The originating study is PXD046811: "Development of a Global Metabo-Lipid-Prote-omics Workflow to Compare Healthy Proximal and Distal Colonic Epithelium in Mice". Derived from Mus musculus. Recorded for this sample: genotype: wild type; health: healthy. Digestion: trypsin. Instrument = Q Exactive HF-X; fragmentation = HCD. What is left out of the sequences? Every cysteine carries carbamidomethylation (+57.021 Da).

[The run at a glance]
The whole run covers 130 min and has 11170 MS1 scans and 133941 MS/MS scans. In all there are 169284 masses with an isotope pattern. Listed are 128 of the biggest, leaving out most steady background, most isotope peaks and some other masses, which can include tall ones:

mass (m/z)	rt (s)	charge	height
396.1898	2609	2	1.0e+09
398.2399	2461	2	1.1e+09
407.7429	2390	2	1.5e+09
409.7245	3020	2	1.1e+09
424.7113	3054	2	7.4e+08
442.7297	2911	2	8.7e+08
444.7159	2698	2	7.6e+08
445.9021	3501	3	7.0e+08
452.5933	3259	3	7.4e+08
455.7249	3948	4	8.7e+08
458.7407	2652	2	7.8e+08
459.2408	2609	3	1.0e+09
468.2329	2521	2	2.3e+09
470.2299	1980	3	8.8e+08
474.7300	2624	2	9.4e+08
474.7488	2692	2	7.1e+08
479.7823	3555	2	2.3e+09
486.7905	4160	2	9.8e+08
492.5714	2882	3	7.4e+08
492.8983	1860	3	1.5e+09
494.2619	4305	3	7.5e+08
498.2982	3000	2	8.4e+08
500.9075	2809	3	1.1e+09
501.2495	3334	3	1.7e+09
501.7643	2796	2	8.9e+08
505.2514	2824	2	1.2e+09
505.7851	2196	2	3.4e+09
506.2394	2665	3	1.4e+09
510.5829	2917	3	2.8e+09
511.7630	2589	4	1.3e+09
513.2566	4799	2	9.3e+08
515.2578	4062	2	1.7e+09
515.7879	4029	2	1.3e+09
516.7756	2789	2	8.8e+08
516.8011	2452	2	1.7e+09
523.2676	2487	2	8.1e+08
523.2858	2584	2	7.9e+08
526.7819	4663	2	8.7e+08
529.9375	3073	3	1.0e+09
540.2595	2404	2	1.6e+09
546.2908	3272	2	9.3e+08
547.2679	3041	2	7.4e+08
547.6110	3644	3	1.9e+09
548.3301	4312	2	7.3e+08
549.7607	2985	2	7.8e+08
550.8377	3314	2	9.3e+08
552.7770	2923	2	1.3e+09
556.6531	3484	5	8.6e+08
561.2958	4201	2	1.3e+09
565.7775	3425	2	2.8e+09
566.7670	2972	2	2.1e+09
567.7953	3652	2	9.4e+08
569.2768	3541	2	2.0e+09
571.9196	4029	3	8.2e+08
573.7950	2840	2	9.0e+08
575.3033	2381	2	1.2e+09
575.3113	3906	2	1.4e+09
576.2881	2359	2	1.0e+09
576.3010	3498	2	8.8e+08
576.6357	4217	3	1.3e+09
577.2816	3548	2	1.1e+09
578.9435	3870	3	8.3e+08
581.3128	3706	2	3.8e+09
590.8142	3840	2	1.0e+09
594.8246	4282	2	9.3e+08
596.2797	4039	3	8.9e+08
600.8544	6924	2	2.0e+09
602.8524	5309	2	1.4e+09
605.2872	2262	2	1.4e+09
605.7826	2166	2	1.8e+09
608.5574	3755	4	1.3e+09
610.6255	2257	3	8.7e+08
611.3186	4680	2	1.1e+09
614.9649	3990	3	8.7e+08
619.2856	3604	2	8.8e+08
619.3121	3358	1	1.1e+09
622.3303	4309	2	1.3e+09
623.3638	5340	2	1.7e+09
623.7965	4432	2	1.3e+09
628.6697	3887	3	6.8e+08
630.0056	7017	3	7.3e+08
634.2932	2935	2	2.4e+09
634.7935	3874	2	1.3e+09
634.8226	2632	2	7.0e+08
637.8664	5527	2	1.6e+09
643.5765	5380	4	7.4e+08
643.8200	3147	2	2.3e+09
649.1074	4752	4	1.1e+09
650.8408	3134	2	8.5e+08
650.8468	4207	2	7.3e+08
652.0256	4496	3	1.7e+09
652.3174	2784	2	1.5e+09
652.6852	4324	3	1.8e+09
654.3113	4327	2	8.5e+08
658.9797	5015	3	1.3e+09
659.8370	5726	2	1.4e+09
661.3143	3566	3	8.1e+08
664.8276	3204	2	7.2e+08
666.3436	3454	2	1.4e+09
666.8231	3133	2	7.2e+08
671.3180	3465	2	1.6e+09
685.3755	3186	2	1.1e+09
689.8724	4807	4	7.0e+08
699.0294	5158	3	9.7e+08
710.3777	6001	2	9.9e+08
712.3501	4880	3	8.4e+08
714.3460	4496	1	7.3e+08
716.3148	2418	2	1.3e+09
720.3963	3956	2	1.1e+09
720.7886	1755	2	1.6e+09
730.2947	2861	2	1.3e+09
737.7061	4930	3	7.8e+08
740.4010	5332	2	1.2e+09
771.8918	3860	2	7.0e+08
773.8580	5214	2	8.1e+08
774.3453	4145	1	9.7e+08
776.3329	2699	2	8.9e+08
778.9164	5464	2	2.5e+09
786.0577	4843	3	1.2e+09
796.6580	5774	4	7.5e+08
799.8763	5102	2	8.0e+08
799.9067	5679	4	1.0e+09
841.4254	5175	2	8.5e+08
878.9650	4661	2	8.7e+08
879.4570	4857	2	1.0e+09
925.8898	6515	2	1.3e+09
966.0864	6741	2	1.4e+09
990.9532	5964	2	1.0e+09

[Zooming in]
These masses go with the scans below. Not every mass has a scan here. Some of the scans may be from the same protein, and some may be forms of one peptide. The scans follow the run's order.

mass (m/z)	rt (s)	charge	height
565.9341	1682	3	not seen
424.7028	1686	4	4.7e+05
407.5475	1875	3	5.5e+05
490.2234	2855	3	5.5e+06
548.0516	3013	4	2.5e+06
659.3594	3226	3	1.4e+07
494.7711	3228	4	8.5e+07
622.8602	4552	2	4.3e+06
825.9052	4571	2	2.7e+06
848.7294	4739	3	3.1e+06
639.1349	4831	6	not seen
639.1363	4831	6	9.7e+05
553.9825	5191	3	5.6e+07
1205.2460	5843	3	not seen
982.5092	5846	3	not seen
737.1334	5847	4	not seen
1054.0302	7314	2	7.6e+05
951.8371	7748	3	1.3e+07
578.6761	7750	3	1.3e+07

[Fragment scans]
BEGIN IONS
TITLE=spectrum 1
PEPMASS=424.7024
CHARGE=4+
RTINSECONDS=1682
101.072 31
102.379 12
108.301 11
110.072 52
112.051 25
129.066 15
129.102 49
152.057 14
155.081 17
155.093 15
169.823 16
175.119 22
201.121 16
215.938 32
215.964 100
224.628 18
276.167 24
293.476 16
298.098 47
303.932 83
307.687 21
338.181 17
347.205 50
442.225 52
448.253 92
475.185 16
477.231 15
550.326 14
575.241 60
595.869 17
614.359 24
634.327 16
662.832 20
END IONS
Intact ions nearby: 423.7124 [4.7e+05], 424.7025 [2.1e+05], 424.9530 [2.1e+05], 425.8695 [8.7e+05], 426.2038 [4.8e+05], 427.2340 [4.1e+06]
Leading candidate: VTHVGHCGEDGVTATR (90%)
Protein: Zinc finger protein with KRAB and SCAN domains 3 (Zkscan3, Q91VW9)
Fragment matches:
mz,ion
110.072,Imm-H
175.119,y1+
201.121,b2+
224.628,y4++
276.167,y2+
338.181,b3+
347.205,y3+
448.253,y4+
575.241,b11++

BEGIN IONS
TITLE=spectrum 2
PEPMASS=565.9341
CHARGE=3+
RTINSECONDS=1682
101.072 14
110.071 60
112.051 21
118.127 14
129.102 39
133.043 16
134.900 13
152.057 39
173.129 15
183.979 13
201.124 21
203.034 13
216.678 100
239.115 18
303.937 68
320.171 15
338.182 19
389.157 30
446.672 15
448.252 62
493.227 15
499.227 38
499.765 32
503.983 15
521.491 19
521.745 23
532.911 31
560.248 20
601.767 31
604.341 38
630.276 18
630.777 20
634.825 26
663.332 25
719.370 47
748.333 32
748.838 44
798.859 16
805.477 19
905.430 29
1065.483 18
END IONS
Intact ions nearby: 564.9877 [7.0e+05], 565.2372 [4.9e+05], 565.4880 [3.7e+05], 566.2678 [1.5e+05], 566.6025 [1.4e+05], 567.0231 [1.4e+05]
Same neutral mass as scan 1, at another charge and at about the same time. The peaks in common include scan 1's b2+, b3+ and y4+.
Leading candidate: VTHVGHCGEDGVTATR (99%)
Protein: Zinc finger protein with KRAB and SCAN domains 3 (Zkscan3, Q91VW9)
Fragment matches:
mz,ion
110.071,Imm-H
133.043,Imm-C(cam)
173.129,a2+
201.124,b2+
320.171,b3-H2O+
338.182,b3+
448.252,y4+
499.227,y14+++
532.911,y15+++
601.767,y11++
604.341,y6+
630.276,y12++
630.777,y12++ isotope
719.370,y7+
748.333,y14++
748.838,y14++ isotope
798.859,y15++
905.430,y9+

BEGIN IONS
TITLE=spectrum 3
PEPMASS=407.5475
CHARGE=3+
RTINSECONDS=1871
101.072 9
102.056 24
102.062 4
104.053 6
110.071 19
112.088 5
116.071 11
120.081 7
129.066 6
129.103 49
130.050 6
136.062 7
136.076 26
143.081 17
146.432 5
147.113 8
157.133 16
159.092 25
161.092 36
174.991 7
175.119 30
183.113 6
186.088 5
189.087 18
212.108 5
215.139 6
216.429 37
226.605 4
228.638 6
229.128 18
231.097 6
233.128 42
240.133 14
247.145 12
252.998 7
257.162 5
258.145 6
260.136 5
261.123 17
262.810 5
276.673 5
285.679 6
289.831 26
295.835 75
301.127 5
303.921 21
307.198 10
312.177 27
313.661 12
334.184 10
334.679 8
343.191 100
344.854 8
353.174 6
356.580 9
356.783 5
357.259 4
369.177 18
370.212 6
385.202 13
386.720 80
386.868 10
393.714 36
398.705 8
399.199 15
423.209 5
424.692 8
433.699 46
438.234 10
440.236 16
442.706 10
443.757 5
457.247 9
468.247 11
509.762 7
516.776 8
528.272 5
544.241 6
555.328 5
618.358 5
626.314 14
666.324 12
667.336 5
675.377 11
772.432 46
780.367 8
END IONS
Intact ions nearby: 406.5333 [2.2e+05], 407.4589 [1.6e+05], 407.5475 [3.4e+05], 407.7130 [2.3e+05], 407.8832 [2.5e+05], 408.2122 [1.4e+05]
Leading candidate: TSPYPGSKVER (99%)
Protein: ADP-ribose pyrophosphatase, mitochondrial (Nudt9, Q8BVU5)
Fragment matches:
mz,ion
102.056,Imm-E
112.088,Imm-R-NH3
136.076,Imm-Y
161.092,a2+
175.119,y1+
189.087,b2+
257.162,y4-H2O++
258.145,a3+
344.854,y9+++
386.720,y7++
468.247,y8++
516.776,y9++
618.358,y5+
675.377,y6+
772.432,y7+

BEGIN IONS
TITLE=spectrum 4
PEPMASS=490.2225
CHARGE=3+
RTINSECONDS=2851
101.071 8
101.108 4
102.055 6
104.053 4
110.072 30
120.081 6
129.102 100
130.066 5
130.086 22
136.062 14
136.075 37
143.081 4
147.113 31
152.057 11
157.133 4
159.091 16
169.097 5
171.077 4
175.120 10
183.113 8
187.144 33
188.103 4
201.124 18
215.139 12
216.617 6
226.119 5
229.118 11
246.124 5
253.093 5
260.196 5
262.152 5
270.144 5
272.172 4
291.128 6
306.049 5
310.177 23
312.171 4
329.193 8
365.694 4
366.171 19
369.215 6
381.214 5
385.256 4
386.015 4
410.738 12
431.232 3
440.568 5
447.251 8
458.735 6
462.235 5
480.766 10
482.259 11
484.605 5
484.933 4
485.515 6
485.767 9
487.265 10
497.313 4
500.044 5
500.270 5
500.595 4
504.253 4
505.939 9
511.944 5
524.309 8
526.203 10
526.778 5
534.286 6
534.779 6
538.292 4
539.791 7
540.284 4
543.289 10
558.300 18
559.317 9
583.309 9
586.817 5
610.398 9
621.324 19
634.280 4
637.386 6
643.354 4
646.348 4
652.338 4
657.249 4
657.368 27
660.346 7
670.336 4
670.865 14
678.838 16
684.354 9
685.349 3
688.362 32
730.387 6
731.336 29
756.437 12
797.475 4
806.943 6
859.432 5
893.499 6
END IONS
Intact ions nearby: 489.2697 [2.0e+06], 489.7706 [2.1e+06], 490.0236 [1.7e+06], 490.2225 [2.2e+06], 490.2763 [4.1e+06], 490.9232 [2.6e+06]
Leading candidate: SWHDMQTTTAYK (99%)
Protein: Tumor protein D53 (Tpd52l1, O54818)
Fragment matches:
mz,ion
101.071,Imm-Q
101.108,Imm-K
104.053,Imm-M
110.072,Imm-H
129.102,y1-H2O+
130.086,y1-NH3+
136.075,Imm-Y
147.113,y1+
159.091,Imm-W
246.124,a2+
310.177,y2+
381.214,y3+
482.259,y4+
526.203,b4+
583.309,y5+
657.249,b5+
684.354,y6+
Probably mixed in: LDYGQHVVAGTPGR (3+, m/z 490.59): y1+ 175.120, b2+ 229.118, y3+ 329.193, y5+ 487.265, y6+ 558.300, y7+ 657.368, y8+ 756.437, y9+ 893.499

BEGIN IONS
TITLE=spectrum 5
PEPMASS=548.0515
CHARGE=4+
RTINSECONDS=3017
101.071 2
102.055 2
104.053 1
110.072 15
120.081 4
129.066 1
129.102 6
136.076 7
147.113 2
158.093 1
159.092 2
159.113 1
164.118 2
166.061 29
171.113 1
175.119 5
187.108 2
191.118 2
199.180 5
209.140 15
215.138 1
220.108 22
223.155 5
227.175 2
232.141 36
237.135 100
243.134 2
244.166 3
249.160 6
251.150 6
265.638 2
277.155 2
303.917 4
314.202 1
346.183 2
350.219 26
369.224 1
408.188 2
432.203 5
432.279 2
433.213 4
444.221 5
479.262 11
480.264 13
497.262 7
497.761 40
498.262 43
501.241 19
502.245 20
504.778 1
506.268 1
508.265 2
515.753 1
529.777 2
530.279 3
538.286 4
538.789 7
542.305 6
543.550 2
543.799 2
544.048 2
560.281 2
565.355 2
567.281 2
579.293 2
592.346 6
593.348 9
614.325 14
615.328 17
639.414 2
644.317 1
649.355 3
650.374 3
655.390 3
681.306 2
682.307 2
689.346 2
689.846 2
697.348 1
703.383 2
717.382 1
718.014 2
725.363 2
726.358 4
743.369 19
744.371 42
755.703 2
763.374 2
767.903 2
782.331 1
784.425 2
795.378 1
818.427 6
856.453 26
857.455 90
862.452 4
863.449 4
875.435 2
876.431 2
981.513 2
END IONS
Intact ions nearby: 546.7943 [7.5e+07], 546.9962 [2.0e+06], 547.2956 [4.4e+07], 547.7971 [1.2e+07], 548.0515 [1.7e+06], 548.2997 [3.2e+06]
Leading candidate: GRGITGIEDKEAWHGKPLPK (90%)
Protein: Transketolase (Tkt, P40142)
Fragment matches:
mz,ion
102.055,Imm-E
110.072,Imm-H
129.102,y1-H2O+
147.113,y1+
159.092,Imm-W
244.166,y2+
542.305,b6+
543.550,parent-H2O++++
543.799,parent-NH3++++
544.048,parent-NH3++++ isotope
579.293,b16+++
614.325,b12++
639.414,y6+
649.355,b18+++
655.390,b7+
703.383,y12++
767.903,y13++
784.425,b8+
Probably mixed in: VHIEIGPDGR (2+, m/z 546.79): y1+ 175.119, y2+ 232.141, b2+ 237.135, b3+ 350.219, y4+ 444.221, b4+ 479.262, y5+ 501.241, b5+ 592.346, y7+ 743.369, y8+ 856.453

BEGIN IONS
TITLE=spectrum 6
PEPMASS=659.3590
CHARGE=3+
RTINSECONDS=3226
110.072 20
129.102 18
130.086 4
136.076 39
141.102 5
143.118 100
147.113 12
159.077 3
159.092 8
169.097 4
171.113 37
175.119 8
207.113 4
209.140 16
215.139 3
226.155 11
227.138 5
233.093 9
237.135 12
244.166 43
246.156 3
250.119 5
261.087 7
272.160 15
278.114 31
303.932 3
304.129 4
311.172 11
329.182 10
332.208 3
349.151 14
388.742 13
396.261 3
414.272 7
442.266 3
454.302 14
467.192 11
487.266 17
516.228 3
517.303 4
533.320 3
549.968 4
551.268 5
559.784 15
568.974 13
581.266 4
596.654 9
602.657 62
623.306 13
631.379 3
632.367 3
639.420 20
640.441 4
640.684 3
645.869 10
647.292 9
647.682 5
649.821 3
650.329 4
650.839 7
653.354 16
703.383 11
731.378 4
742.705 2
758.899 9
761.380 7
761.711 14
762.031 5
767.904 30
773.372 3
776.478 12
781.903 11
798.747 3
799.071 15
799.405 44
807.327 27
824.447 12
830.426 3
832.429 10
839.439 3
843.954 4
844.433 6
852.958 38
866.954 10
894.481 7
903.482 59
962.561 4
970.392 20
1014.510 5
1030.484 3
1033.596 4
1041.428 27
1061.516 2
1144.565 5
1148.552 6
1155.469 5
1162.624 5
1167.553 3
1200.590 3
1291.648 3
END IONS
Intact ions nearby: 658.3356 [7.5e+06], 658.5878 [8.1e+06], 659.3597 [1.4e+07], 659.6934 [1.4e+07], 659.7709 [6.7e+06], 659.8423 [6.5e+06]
Compared with scan 5, this peptide measures about 213.12 Da lighter. Recurring here: scan 5's y1+, y2+, y6+, y12++ and y13++. Moved by the same mass: that scan's b6+ to 329.182 (b4+ here), b7+ to 442.266 (b5+ here).
Leading candidate: GITGIEDKEAWHGKPLPK (99%)
Protein: Transketolase (Tkt, P40142)
Fragment matches:
mz,ion
110.072,Imm-H
129.102,y1-H2O+
130.086,y1-NH3+
143.118,a2+
147.113,y1+
159.077,TG internal
159.092,Imm-W
171.113,b2+
215.139,IT internal
226.155,y2-H2O+
227.138,y2-NH3+
244.166,y2+
272.160,b3+
311.172,b4-H2O+
329.182,b4+
388.742,y7++
396.261,GKPL internal
414.272,a5+
442.266,b5+
454.302,y4+
517.303,y9++
568.974,y15+++
602.657,y16+++
639.420,y6+
645.869,y11++
653.354,parent-H2O+++
703.383,y12++
758.899,y13-H2O++
767.904,y13++
776.478,y7+
824.447,y14++
843.954,y15-H2O++
852.958,y15++
866.954,b16++
894.481,y16-H2O++
903.482,y16++
962.561,y8+
1014.510,b10+
1033.596,y9+
1200.590,b11+

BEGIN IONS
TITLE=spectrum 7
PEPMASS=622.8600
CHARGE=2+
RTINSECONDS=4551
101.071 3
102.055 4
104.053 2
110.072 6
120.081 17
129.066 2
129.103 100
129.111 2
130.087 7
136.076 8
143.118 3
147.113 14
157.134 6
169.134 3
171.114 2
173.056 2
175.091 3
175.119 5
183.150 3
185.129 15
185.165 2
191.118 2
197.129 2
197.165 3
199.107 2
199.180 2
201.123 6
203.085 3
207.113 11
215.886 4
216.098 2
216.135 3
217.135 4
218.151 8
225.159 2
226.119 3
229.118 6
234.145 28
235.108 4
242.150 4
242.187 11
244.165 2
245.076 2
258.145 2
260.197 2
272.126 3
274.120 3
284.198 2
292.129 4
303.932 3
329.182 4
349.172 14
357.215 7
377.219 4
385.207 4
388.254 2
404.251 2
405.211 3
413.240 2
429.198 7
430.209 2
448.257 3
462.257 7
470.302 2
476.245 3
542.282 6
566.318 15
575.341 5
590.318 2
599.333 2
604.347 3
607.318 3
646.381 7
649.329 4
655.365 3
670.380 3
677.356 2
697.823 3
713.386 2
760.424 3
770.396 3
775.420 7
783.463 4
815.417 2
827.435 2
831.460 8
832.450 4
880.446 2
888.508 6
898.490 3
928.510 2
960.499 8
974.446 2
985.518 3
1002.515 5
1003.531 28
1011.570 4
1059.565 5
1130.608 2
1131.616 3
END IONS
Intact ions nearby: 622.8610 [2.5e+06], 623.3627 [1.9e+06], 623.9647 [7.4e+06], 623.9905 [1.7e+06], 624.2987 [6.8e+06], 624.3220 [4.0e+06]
Leading candidate: IKDKEQVGSIK (85%)
Protein: Tau-tubulin kinase 2 (Ttbk2, Q3UVR3)
Fragment matches:
mz,ion
101.071,Imm-Q
102.055,Imm-E
129.103,y1-H2O+
130.087,y1-NH3+
147.113,y1+
225.159,b2-NH3+
242.187,b2+
260.197,y2+
357.215,b3+
404.251,y4+
566.318,y10++
760.424,y7+
888.508,y8+
898.490,b8+
985.518,b9+
1003.531,y9+
1131.616,y10+

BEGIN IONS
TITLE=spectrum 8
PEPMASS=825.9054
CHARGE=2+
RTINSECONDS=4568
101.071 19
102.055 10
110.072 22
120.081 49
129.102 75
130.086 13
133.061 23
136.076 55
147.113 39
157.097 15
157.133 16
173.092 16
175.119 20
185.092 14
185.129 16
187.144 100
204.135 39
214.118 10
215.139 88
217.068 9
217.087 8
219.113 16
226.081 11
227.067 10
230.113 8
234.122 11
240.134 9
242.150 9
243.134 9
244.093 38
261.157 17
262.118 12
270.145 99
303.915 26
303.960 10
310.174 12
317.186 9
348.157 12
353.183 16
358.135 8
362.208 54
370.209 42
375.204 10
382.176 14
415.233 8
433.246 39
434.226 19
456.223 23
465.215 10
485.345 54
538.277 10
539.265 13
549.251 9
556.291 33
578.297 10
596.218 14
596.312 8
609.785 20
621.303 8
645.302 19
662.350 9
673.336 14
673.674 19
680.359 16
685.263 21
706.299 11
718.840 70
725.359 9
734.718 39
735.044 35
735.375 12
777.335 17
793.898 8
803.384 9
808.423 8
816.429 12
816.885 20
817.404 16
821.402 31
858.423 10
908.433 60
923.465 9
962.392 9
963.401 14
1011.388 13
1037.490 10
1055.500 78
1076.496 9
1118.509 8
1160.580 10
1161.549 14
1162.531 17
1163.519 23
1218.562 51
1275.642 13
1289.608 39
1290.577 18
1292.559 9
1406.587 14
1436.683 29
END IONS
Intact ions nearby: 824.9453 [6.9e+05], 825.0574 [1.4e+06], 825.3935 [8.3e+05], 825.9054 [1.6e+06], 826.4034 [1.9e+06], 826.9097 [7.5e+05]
Leading candidate: TIFAYFSGSKDTEGK (99%)
Protein: Thioredoxin domain-containing protein 17 (Txndc17, Q9CQM5)
Fragment matches:
mz,ion
102.055,Imm-E
120.081,Imm-F
129.102,y1-H2O+
130.086,y1-NH3+
136.076,Imm-Y
147.113,y1+
187.144,a2+
204.135,y2+
215.139,b2+
219.113,FA internal
362.208,b3+
382.176,FAY internal
415.233,b4-H2O+
433.246,b4+
434.226,y4+
549.251,y5+
578.297,b5-H2O+
596.312,b5+
609.785,y11++
645.302,y12++
718.840,y13++
725.359,b6-H2O+
803.384,y8-H2O+
821.402,y8+
908.433,y9+
1037.490,y10-H2O+
1055.500,y10+
1218.562,y11+
1289.608,y12+
1436.683,y13+

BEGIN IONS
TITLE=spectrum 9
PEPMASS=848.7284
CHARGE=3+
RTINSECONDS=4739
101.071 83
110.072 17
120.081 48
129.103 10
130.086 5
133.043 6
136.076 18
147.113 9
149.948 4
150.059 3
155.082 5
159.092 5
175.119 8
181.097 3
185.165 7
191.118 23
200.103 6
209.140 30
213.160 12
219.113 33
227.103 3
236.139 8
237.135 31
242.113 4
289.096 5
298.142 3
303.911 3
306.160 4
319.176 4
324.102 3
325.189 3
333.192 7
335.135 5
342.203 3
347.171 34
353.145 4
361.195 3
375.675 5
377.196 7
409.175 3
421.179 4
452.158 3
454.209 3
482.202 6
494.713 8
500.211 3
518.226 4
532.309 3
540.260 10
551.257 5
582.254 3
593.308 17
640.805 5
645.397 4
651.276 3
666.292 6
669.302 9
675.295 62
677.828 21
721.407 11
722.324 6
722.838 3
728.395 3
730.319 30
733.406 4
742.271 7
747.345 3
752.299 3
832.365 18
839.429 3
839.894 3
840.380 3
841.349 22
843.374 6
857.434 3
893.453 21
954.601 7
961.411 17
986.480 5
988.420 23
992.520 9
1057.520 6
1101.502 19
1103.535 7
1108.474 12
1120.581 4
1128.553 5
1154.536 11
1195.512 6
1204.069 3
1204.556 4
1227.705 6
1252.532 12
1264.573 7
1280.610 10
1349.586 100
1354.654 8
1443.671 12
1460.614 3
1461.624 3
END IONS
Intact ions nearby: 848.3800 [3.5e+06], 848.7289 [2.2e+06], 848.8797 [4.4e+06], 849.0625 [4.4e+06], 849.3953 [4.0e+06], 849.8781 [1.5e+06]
Leading candidate: HVTEDCVFIYCQVGDKPYWK (99%)
Protein: Thioredoxin domain-containing protein 17 (Txndc17, Q9CQM5)
Fragment matches:
mz,ion
101.071,Imm-Q
110.072,Imm-H
120.081,Imm-F
129.103,y1-H2O+
130.086,y1-NH3+
133.043,Imm-C(cam)
136.076,Imm-Y
147.113,y1+
159.092,Imm-W
209.140,a2+
237.135,b2+
333.192,y2+
421.179,b7++
452.158,YCQ internal
494.713,b8++
551.257,b9++
582.254,b5+
593.308,y4+
640.805,y10++
721.407,y5+
841.349,b7+
893.453,y7+
988.420,b8+
992.520,y8+
1101.502,b9+
1120.581,y9+
1154.536,y18++
1204.069,y19++
1264.573,b10+
1280.610,y10+
1443.671,y11+
Probably mixed in: FAQPGSFEYEYAMR (2+, m/z 848.38): y1+ 175.119, b2+ 219.113, y2+ 306.160, b3+ 347.171, y3+ 377.196, y4+ 540.260, y5+ 669.302, y6+ 832.365, y7+ 961.411, y8+ 1108.474, y9+ 1195.512, y10+ 1252.532, y11+ 1349.586

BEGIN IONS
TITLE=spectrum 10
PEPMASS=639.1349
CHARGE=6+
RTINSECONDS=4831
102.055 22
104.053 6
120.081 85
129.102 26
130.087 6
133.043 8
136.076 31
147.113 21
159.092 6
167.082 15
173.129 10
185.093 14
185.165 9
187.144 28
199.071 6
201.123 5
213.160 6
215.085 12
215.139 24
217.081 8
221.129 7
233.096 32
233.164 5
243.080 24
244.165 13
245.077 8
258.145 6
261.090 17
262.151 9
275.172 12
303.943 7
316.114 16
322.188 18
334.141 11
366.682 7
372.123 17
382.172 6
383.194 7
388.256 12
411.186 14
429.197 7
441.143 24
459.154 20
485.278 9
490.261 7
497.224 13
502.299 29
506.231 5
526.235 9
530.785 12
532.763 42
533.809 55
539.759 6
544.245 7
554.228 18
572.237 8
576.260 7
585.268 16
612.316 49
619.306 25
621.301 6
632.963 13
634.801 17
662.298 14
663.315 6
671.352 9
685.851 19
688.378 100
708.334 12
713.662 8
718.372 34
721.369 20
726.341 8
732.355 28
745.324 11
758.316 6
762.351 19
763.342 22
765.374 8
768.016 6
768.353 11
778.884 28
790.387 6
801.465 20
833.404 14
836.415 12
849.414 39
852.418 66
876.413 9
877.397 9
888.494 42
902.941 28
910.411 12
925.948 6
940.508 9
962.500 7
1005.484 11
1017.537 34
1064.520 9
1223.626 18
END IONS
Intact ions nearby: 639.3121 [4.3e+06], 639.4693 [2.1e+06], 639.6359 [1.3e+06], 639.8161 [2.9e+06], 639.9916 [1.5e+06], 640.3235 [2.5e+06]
Leading candidate: EGLKHVTEDCVFIYCQVGDKPYWKDPNNDFR (90%)
Protein: Thioredoxin domain-containing protein 17 (Txndc17, Q9CQM5)
Fragment matches:
mz,ion
102.055,a1+
120.081,Imm-F
133.043,Imm-C(cam)
136.076,Imm-Y
159.092,Imm-W
322.188,y2+
576.260,b10-H2O++
585.268,b10++
634.801,b11++
708.334,b12++
713.662,y17+++
726.341,y11++
745.324,y6-NH3+
762.351,y6+
768.016,y18+++
768.353,y18+++ isotope
790.387,y12++
876.413,y14++
925.948,y15++
1005.484,y8+
Probably mixed in: EDALMVELDSR (2+, m/z 639.30): b2+ 245.077, y2+ 262.151, b3+ 316.114, b4+ 429.197, y4+ 490.261, y5+ 619.306, y6+ 718.372, y7+ 849.414, y8+ 962.500

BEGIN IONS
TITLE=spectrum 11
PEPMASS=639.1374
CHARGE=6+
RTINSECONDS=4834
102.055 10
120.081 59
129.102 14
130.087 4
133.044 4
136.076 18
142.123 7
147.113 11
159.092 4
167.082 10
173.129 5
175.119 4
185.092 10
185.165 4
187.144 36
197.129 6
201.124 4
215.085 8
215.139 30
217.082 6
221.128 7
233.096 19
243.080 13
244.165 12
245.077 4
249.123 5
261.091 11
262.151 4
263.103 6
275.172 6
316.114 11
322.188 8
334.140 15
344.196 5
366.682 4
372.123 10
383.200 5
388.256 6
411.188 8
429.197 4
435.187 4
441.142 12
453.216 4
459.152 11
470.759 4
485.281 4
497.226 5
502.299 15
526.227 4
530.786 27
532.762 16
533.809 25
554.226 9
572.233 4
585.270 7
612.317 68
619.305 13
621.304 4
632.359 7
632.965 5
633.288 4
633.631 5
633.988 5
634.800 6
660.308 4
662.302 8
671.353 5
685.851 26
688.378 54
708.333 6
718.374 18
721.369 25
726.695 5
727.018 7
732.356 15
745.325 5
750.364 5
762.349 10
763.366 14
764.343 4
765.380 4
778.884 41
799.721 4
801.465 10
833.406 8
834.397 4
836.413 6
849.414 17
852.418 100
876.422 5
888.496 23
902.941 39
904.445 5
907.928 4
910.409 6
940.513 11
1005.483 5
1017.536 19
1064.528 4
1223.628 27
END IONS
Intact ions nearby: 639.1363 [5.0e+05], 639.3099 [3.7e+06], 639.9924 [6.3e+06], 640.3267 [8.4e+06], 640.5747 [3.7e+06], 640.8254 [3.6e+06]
Same precursor as scan 10 and at about the same time. Shared peaks include that scan's b10++, b11++, b12++, y2+, y6+, y8+ and y14++.
Leading candidate: EGLKHVTEDCVFIYCQVGDKPYWKDPNNDFR (90%)
Protein: Thioredoxin domain-containing protein 17 (Txndc17, Q9CQM5)
Fragment matches:
mz,ion
102.055,a1+
120.081,Imm-F
133.044,Imm-C(cam)
136.076,Imm-Y
159.092,Imm-W
175.119,y1+
322.188,y2+
585.270,b10++
634.800,b11++
660.308,y16+++
708.333,b12++
745.325,y6-NH3+
762.349,y6+
876.422,y14++
1005.483,y8+

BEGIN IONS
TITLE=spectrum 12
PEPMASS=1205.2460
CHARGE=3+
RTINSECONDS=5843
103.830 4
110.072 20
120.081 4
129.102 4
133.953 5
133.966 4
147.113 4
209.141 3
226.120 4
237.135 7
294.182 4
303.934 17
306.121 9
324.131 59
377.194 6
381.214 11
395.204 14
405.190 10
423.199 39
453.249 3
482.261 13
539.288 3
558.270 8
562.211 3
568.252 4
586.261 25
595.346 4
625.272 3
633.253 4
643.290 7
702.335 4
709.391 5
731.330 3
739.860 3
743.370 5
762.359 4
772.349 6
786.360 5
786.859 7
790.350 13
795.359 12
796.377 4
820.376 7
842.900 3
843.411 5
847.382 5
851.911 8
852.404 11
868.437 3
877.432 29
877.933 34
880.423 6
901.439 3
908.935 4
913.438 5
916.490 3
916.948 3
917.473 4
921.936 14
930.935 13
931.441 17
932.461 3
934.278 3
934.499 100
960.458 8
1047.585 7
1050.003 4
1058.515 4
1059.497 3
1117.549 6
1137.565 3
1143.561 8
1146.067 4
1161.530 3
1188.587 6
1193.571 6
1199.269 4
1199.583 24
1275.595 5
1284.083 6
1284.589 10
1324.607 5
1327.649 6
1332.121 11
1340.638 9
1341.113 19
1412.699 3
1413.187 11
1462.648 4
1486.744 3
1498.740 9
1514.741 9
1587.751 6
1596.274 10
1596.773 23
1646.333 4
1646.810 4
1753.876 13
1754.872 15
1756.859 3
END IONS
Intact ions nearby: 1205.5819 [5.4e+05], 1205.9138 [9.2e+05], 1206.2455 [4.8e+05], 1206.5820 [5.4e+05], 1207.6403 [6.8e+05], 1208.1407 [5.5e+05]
Leading candidate: EGHVYGFGLSNYHQLGTPGTGSCFIPQNLTSFK (99%)
Protein: Regulator of chromosome condensation (Rcc1, Q8VE37)
Fragment matches:
mz,ion
110.072,Imm-H
120.081,Imm-F
129.102,y1-H2O+
147.113,y1+
209.141,HV-CO internal
226.120,PQ internal
237.135,HV internal
294.182,y2+
306.121,b3-H2O+
324.131,b3+
381.214,y3+
395.204,a4+
405.190,b4-H2O+
423.199,b4+
453.249,IPQN internal
482.261,y4+
558.270,a5+
568.252,b5-H2O+
586.261,b5+
595.346,y5+
625.272,b6-H2O+
643.290,b6+
709.391,y6+
731.330,b13++
762.359,a7+
772.349,b7-H2O+
786.360,b14-H2O++
786.859,b14-NH3++
790.350,b7+
795.359,b14++
842.900,b15-H2O++
847.382,b8+
851.911,b15++
868.437,y16-H2O++
877.432,y16++
877.933,y16++ isotope
880.423,b16++
916.490,y8-H2O+
917.473,y8-NH3+
921.936,b17-H2O++
930.935,b17++
931.441,b17++ isotope
932.461,a9+
934.499,y8+
960.458,b9+
1047.585,y9+
1050.003,b20-NH3++
1058.515,b20++
1161.530,b11+
1199.583,parent-NH3+++
1275.595,y23-NH3++
1284.083,b24++
1284.589,b24++ isotope
1324.607,b12+
1327.649,y24++
1332.121,b25-NH3++
1340.638,b25++
1412.699,y26++
1498.740,y13+
1514.741,y28++
1587.751,y29-NH3++
1596.274,y29++
1596.773,y29++ isotope
1753.876,y16+
1754.872,y16+ isotope

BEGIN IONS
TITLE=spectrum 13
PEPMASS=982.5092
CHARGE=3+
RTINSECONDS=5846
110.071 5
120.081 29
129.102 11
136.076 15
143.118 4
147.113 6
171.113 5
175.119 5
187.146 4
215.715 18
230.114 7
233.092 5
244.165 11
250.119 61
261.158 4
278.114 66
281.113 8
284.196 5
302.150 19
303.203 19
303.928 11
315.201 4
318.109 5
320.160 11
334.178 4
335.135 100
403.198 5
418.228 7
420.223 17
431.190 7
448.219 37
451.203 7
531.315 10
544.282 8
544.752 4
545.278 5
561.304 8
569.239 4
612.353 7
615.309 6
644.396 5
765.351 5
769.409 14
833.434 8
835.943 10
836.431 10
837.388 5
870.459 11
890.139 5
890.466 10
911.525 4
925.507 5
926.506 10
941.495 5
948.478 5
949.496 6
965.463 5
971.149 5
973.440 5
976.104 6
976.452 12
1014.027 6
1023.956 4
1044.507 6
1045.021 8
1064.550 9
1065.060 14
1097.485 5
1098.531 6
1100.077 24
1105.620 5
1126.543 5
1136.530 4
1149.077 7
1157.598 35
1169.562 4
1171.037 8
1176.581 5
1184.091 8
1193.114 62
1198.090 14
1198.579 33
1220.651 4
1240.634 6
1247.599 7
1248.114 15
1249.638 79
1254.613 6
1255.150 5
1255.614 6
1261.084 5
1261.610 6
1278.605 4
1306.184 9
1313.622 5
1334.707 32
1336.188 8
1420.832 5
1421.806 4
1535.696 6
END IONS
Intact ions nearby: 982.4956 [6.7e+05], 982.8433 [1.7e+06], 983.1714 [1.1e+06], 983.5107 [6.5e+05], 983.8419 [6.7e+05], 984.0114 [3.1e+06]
Leading candidate: NYGILADATEQVGQHKDAYQVILDGVK (99%)
Protein: Apoptosis inhibitor 5 (Api5, O35841)
Fragment matches:
mz,ion
110.071,Imm-H
129.102,y1-H2O+
136.076,Imm-Y
143.118,GI-CO internal
147.113,y1+
171.113,GI internal
250.119,a2+
278.114,b2+
284.196,GIL internal
303.203,y3+
318.109,b3-NH3+
334.178,YGI internal
335.135,b3+
418.228,y4+
420.223,a4+
431.190,b4-NH3+
448.219,b4+
531.315,y5+
544.282,b5-NH3+
561.304,b5+
615.309,b6-NH3+
644.396,y6+
835.943,y15++
890.139,y25+++
890.466,y25+++ isotope
949.496,y17++
1014.027,y18++
1064.550,y19++
1065.060,y19++ isotope
1100.077,y20++
1105.620,y10+
1149.077,y21-NH3++
1157.598,y21++
1184.091,y22-H2O++
1193.114,y22++
1220.651,y11+
1240.634,y23-H2O++
1249.638,y23++
1255.614,b23-H2O++
1306.184,y24++
1313.622,b24-NH3++
1334.707,y25++
Probably mixed in: ATFMVGSYGPRPEEYEFLTPVEEAPK (3+, m/z 982.14): y2+ 244.165, y3+ 315.201, b3+ 320.160, b4+ 451.203, y7+ 769.409, y8+ 870.459

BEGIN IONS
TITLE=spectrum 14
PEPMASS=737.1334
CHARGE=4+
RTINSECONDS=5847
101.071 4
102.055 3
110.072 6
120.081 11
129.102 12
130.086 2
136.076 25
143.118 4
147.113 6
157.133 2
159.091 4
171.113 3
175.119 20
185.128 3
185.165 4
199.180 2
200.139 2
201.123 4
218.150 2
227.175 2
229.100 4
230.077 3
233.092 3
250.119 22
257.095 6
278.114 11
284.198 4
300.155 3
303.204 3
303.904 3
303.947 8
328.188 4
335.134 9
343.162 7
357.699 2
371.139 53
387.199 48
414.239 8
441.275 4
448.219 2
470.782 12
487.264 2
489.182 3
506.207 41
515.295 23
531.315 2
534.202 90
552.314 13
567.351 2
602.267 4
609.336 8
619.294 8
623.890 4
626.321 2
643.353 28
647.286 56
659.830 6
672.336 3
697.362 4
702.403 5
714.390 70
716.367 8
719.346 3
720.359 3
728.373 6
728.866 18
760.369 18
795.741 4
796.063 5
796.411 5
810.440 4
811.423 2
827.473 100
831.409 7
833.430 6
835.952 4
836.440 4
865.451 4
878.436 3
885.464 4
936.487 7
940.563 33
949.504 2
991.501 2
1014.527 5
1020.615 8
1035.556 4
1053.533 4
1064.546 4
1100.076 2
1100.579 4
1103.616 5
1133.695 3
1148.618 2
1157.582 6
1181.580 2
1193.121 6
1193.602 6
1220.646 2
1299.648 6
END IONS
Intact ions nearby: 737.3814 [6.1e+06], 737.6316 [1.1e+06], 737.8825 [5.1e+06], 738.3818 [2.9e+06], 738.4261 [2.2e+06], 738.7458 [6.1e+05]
Same neutral mass as scan 13, at another charge and at about the same time. The peaks in common include that scan's y5+, y11+, y15++, y17++, y19++, y20++, y21++ and y22++.
Leading candidate: NYGILADATEQVGQHKDAYQVILDGVK (90%)
Protein: Apoptosis inhibitor 5 (Api5, O35841)
Fragment matches:
mz,ion
101.071,Imm-Q
102.055,Imm-E
110.072,Imm-H
129.102,y1-H2O+
130.086,y1-NH3+
136.076,Imm-Y
147.113,y1+
250.119,a2+
278.114,b2+
303.204,y3+
335.134,b3+
448.219,b4+
531.315,y5+
795.741,y22+++
833.430,y23+++
835.952,y15++
885.464,y16++
949.504,y17++
1064.546,y19++
1100.076,y20++
1100.579,y20++ isotope
1157.582,y21++
1193.121,y22++
1220.646,y11+

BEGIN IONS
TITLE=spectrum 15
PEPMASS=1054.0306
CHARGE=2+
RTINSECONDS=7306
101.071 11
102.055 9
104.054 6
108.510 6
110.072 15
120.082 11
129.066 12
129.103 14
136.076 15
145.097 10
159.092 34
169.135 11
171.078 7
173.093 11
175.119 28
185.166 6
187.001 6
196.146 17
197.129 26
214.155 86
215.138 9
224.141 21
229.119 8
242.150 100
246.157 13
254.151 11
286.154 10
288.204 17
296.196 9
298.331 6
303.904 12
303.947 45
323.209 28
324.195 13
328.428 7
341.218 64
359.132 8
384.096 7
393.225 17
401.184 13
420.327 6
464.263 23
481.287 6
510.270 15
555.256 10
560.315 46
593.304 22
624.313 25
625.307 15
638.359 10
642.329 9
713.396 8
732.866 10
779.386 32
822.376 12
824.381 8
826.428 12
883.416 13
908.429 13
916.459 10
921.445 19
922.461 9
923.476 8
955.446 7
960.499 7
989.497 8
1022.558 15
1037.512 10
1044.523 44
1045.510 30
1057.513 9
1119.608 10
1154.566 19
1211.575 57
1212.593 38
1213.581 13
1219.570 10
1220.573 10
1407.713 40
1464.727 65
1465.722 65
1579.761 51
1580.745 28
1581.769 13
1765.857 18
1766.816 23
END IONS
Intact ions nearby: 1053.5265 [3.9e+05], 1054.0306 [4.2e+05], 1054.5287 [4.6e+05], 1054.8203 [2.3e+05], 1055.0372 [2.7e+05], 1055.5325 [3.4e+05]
Leading candidate: not identified
A peptide near this m/z would explain some peaks: QIVWNGPVGVFEWEAFAR (2+, m/z 1053.04): y1+ 175.119, b2+ 242.150, y2+ 246.157, b3+ 341.218, y3+ 393.225, y4+ 464.263, y5+ 593.304, y6+ 779.386, y7+ 908.429, y9+ 1154.566, y12+ 1407.713, y13+ 1464.727

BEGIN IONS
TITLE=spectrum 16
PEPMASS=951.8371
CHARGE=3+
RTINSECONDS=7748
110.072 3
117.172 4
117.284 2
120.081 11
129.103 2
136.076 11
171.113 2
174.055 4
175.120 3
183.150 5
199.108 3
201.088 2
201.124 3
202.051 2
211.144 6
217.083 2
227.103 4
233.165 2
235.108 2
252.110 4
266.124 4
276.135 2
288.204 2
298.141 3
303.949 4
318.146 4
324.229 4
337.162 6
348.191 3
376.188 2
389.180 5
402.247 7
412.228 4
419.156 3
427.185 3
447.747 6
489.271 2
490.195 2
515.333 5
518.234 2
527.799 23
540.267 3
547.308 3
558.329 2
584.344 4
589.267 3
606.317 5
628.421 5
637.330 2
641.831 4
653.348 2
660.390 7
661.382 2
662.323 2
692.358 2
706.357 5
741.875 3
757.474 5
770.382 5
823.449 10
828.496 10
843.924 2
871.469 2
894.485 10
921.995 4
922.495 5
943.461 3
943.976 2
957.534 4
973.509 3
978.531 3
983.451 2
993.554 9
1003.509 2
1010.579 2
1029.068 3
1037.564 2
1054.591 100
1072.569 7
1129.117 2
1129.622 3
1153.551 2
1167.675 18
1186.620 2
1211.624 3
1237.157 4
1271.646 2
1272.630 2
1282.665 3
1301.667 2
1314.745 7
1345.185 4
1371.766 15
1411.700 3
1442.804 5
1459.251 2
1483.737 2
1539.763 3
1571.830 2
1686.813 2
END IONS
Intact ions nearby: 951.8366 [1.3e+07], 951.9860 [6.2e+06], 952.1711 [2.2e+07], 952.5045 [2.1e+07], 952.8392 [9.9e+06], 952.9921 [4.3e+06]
Leading candidate: GHAAPILYAVW[+31.9898]AEAGFLPEAELLNLR (90%)
Protein: Transketolase (Tkt, P40142)
Fragment matches:
mz,ion
110.072,Imm-H
120.081,Imm-F
136.076,Imm-Y
171.113,AV internal
175.120,y1+
183.150,PI-CO internal
199.108,PE-CO internal
201.088,AE internal
211.144,PI internal
227.103,PE internal
235.108,YA internal
266.124,b3+
276.135,AGF internal
288.204,y2+
298.141,PEA internal
318.146,VW[+31.9898] internal
324.229,PIL internal
337.162,b4+
348.191,LYA internal
389.180,AVW[+31.9898] internal
402.247,y3+
412.228,b8++
419.156,W[+31.9898]AE internal
427.185,PEAE internal
447.747,b9++
490.195,W[+31.9898]AEA internal
515.333,y4+
527.799,y9++
540.267,PEAEL internal
558.329,PILYA internal
584.344,y10++
606.317,b11++
628.421,y5+
641.831,b12++
653.348,PEAELL internal
660.390,b7+
706.357,b13++
741.875,b14++
770.382,b15++
823.449,b8+
828.496,y7+
843.924,b16++
894.485,b9+
957.534,y8+
993.554,b10+
1037.564,y9-NH3+
1054.591,y9+
1167.675,y10+
1211.624,b11+
1282.665,b12+
1314.745,y11+
1371.766,y12+
1411.700,b13+
1442.804,y13+
1539.763,b15+

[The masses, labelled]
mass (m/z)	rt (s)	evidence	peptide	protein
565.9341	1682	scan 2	VTHVGHCGEDGVTATR	Zkscan3
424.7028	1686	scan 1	VTHVGHCGEDGVTATR	Zkscan3
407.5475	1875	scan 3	TSPYPGSKVER	Nudt9
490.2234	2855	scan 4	SWHDMQTTTAYK	Tpd52l1
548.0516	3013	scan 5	GRGITGIEDKEAWHGKPLPK	Tkt
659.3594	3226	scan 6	GITGIEDKEAWHGKPLPK	Tkt
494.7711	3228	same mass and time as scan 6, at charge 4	GITGIEDKEAWHGKPLPK	Tkt
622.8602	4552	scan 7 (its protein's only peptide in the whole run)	IKDKEQVGSIK	Ttbk2 (rests on one peptide)
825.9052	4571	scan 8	TIFAYFSGSKDTEGK	Txndc17
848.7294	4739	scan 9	HVTEDCVFIYCQVGDKPYWK	Txndc17
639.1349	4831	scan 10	EGLKHVTEDCVFIYCQVGDKPYWKDPNNDFR	Txndc17
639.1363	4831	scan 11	EGLKHVTEDCVFIYCQVGDKPYWKDPNNDFR	Txndc17
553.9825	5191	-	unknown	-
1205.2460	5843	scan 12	EGHVYGFGLSNYHQLGTPGTGSCFIPQNLTSFK	Rcc1
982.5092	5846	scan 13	NYGILADATEQVGQHKDAYQVILDGVK	Api5
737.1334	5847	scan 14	NYGILADATEQVGQHKDAYQVILDGVK	Api5
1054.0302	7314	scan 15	unknown	-
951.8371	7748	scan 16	GHAAPILYAVW[+31.9898]AEAGFLPEAELLNLR	Tkt
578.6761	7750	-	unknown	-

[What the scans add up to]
- Scans 5, 6 and 16: 3 peptides of Transketolase (Tkt, P40142). These scans cover residues 76-101 and 245-264 of its 623 residues.
- Scans 8, 9, 10 and 11: 3 peptides of Thioredoxin domain-containing protein 17 (Txndc17, Q9CQM5). These scans cover residues 26-40 and 55-85 of its 123 residues.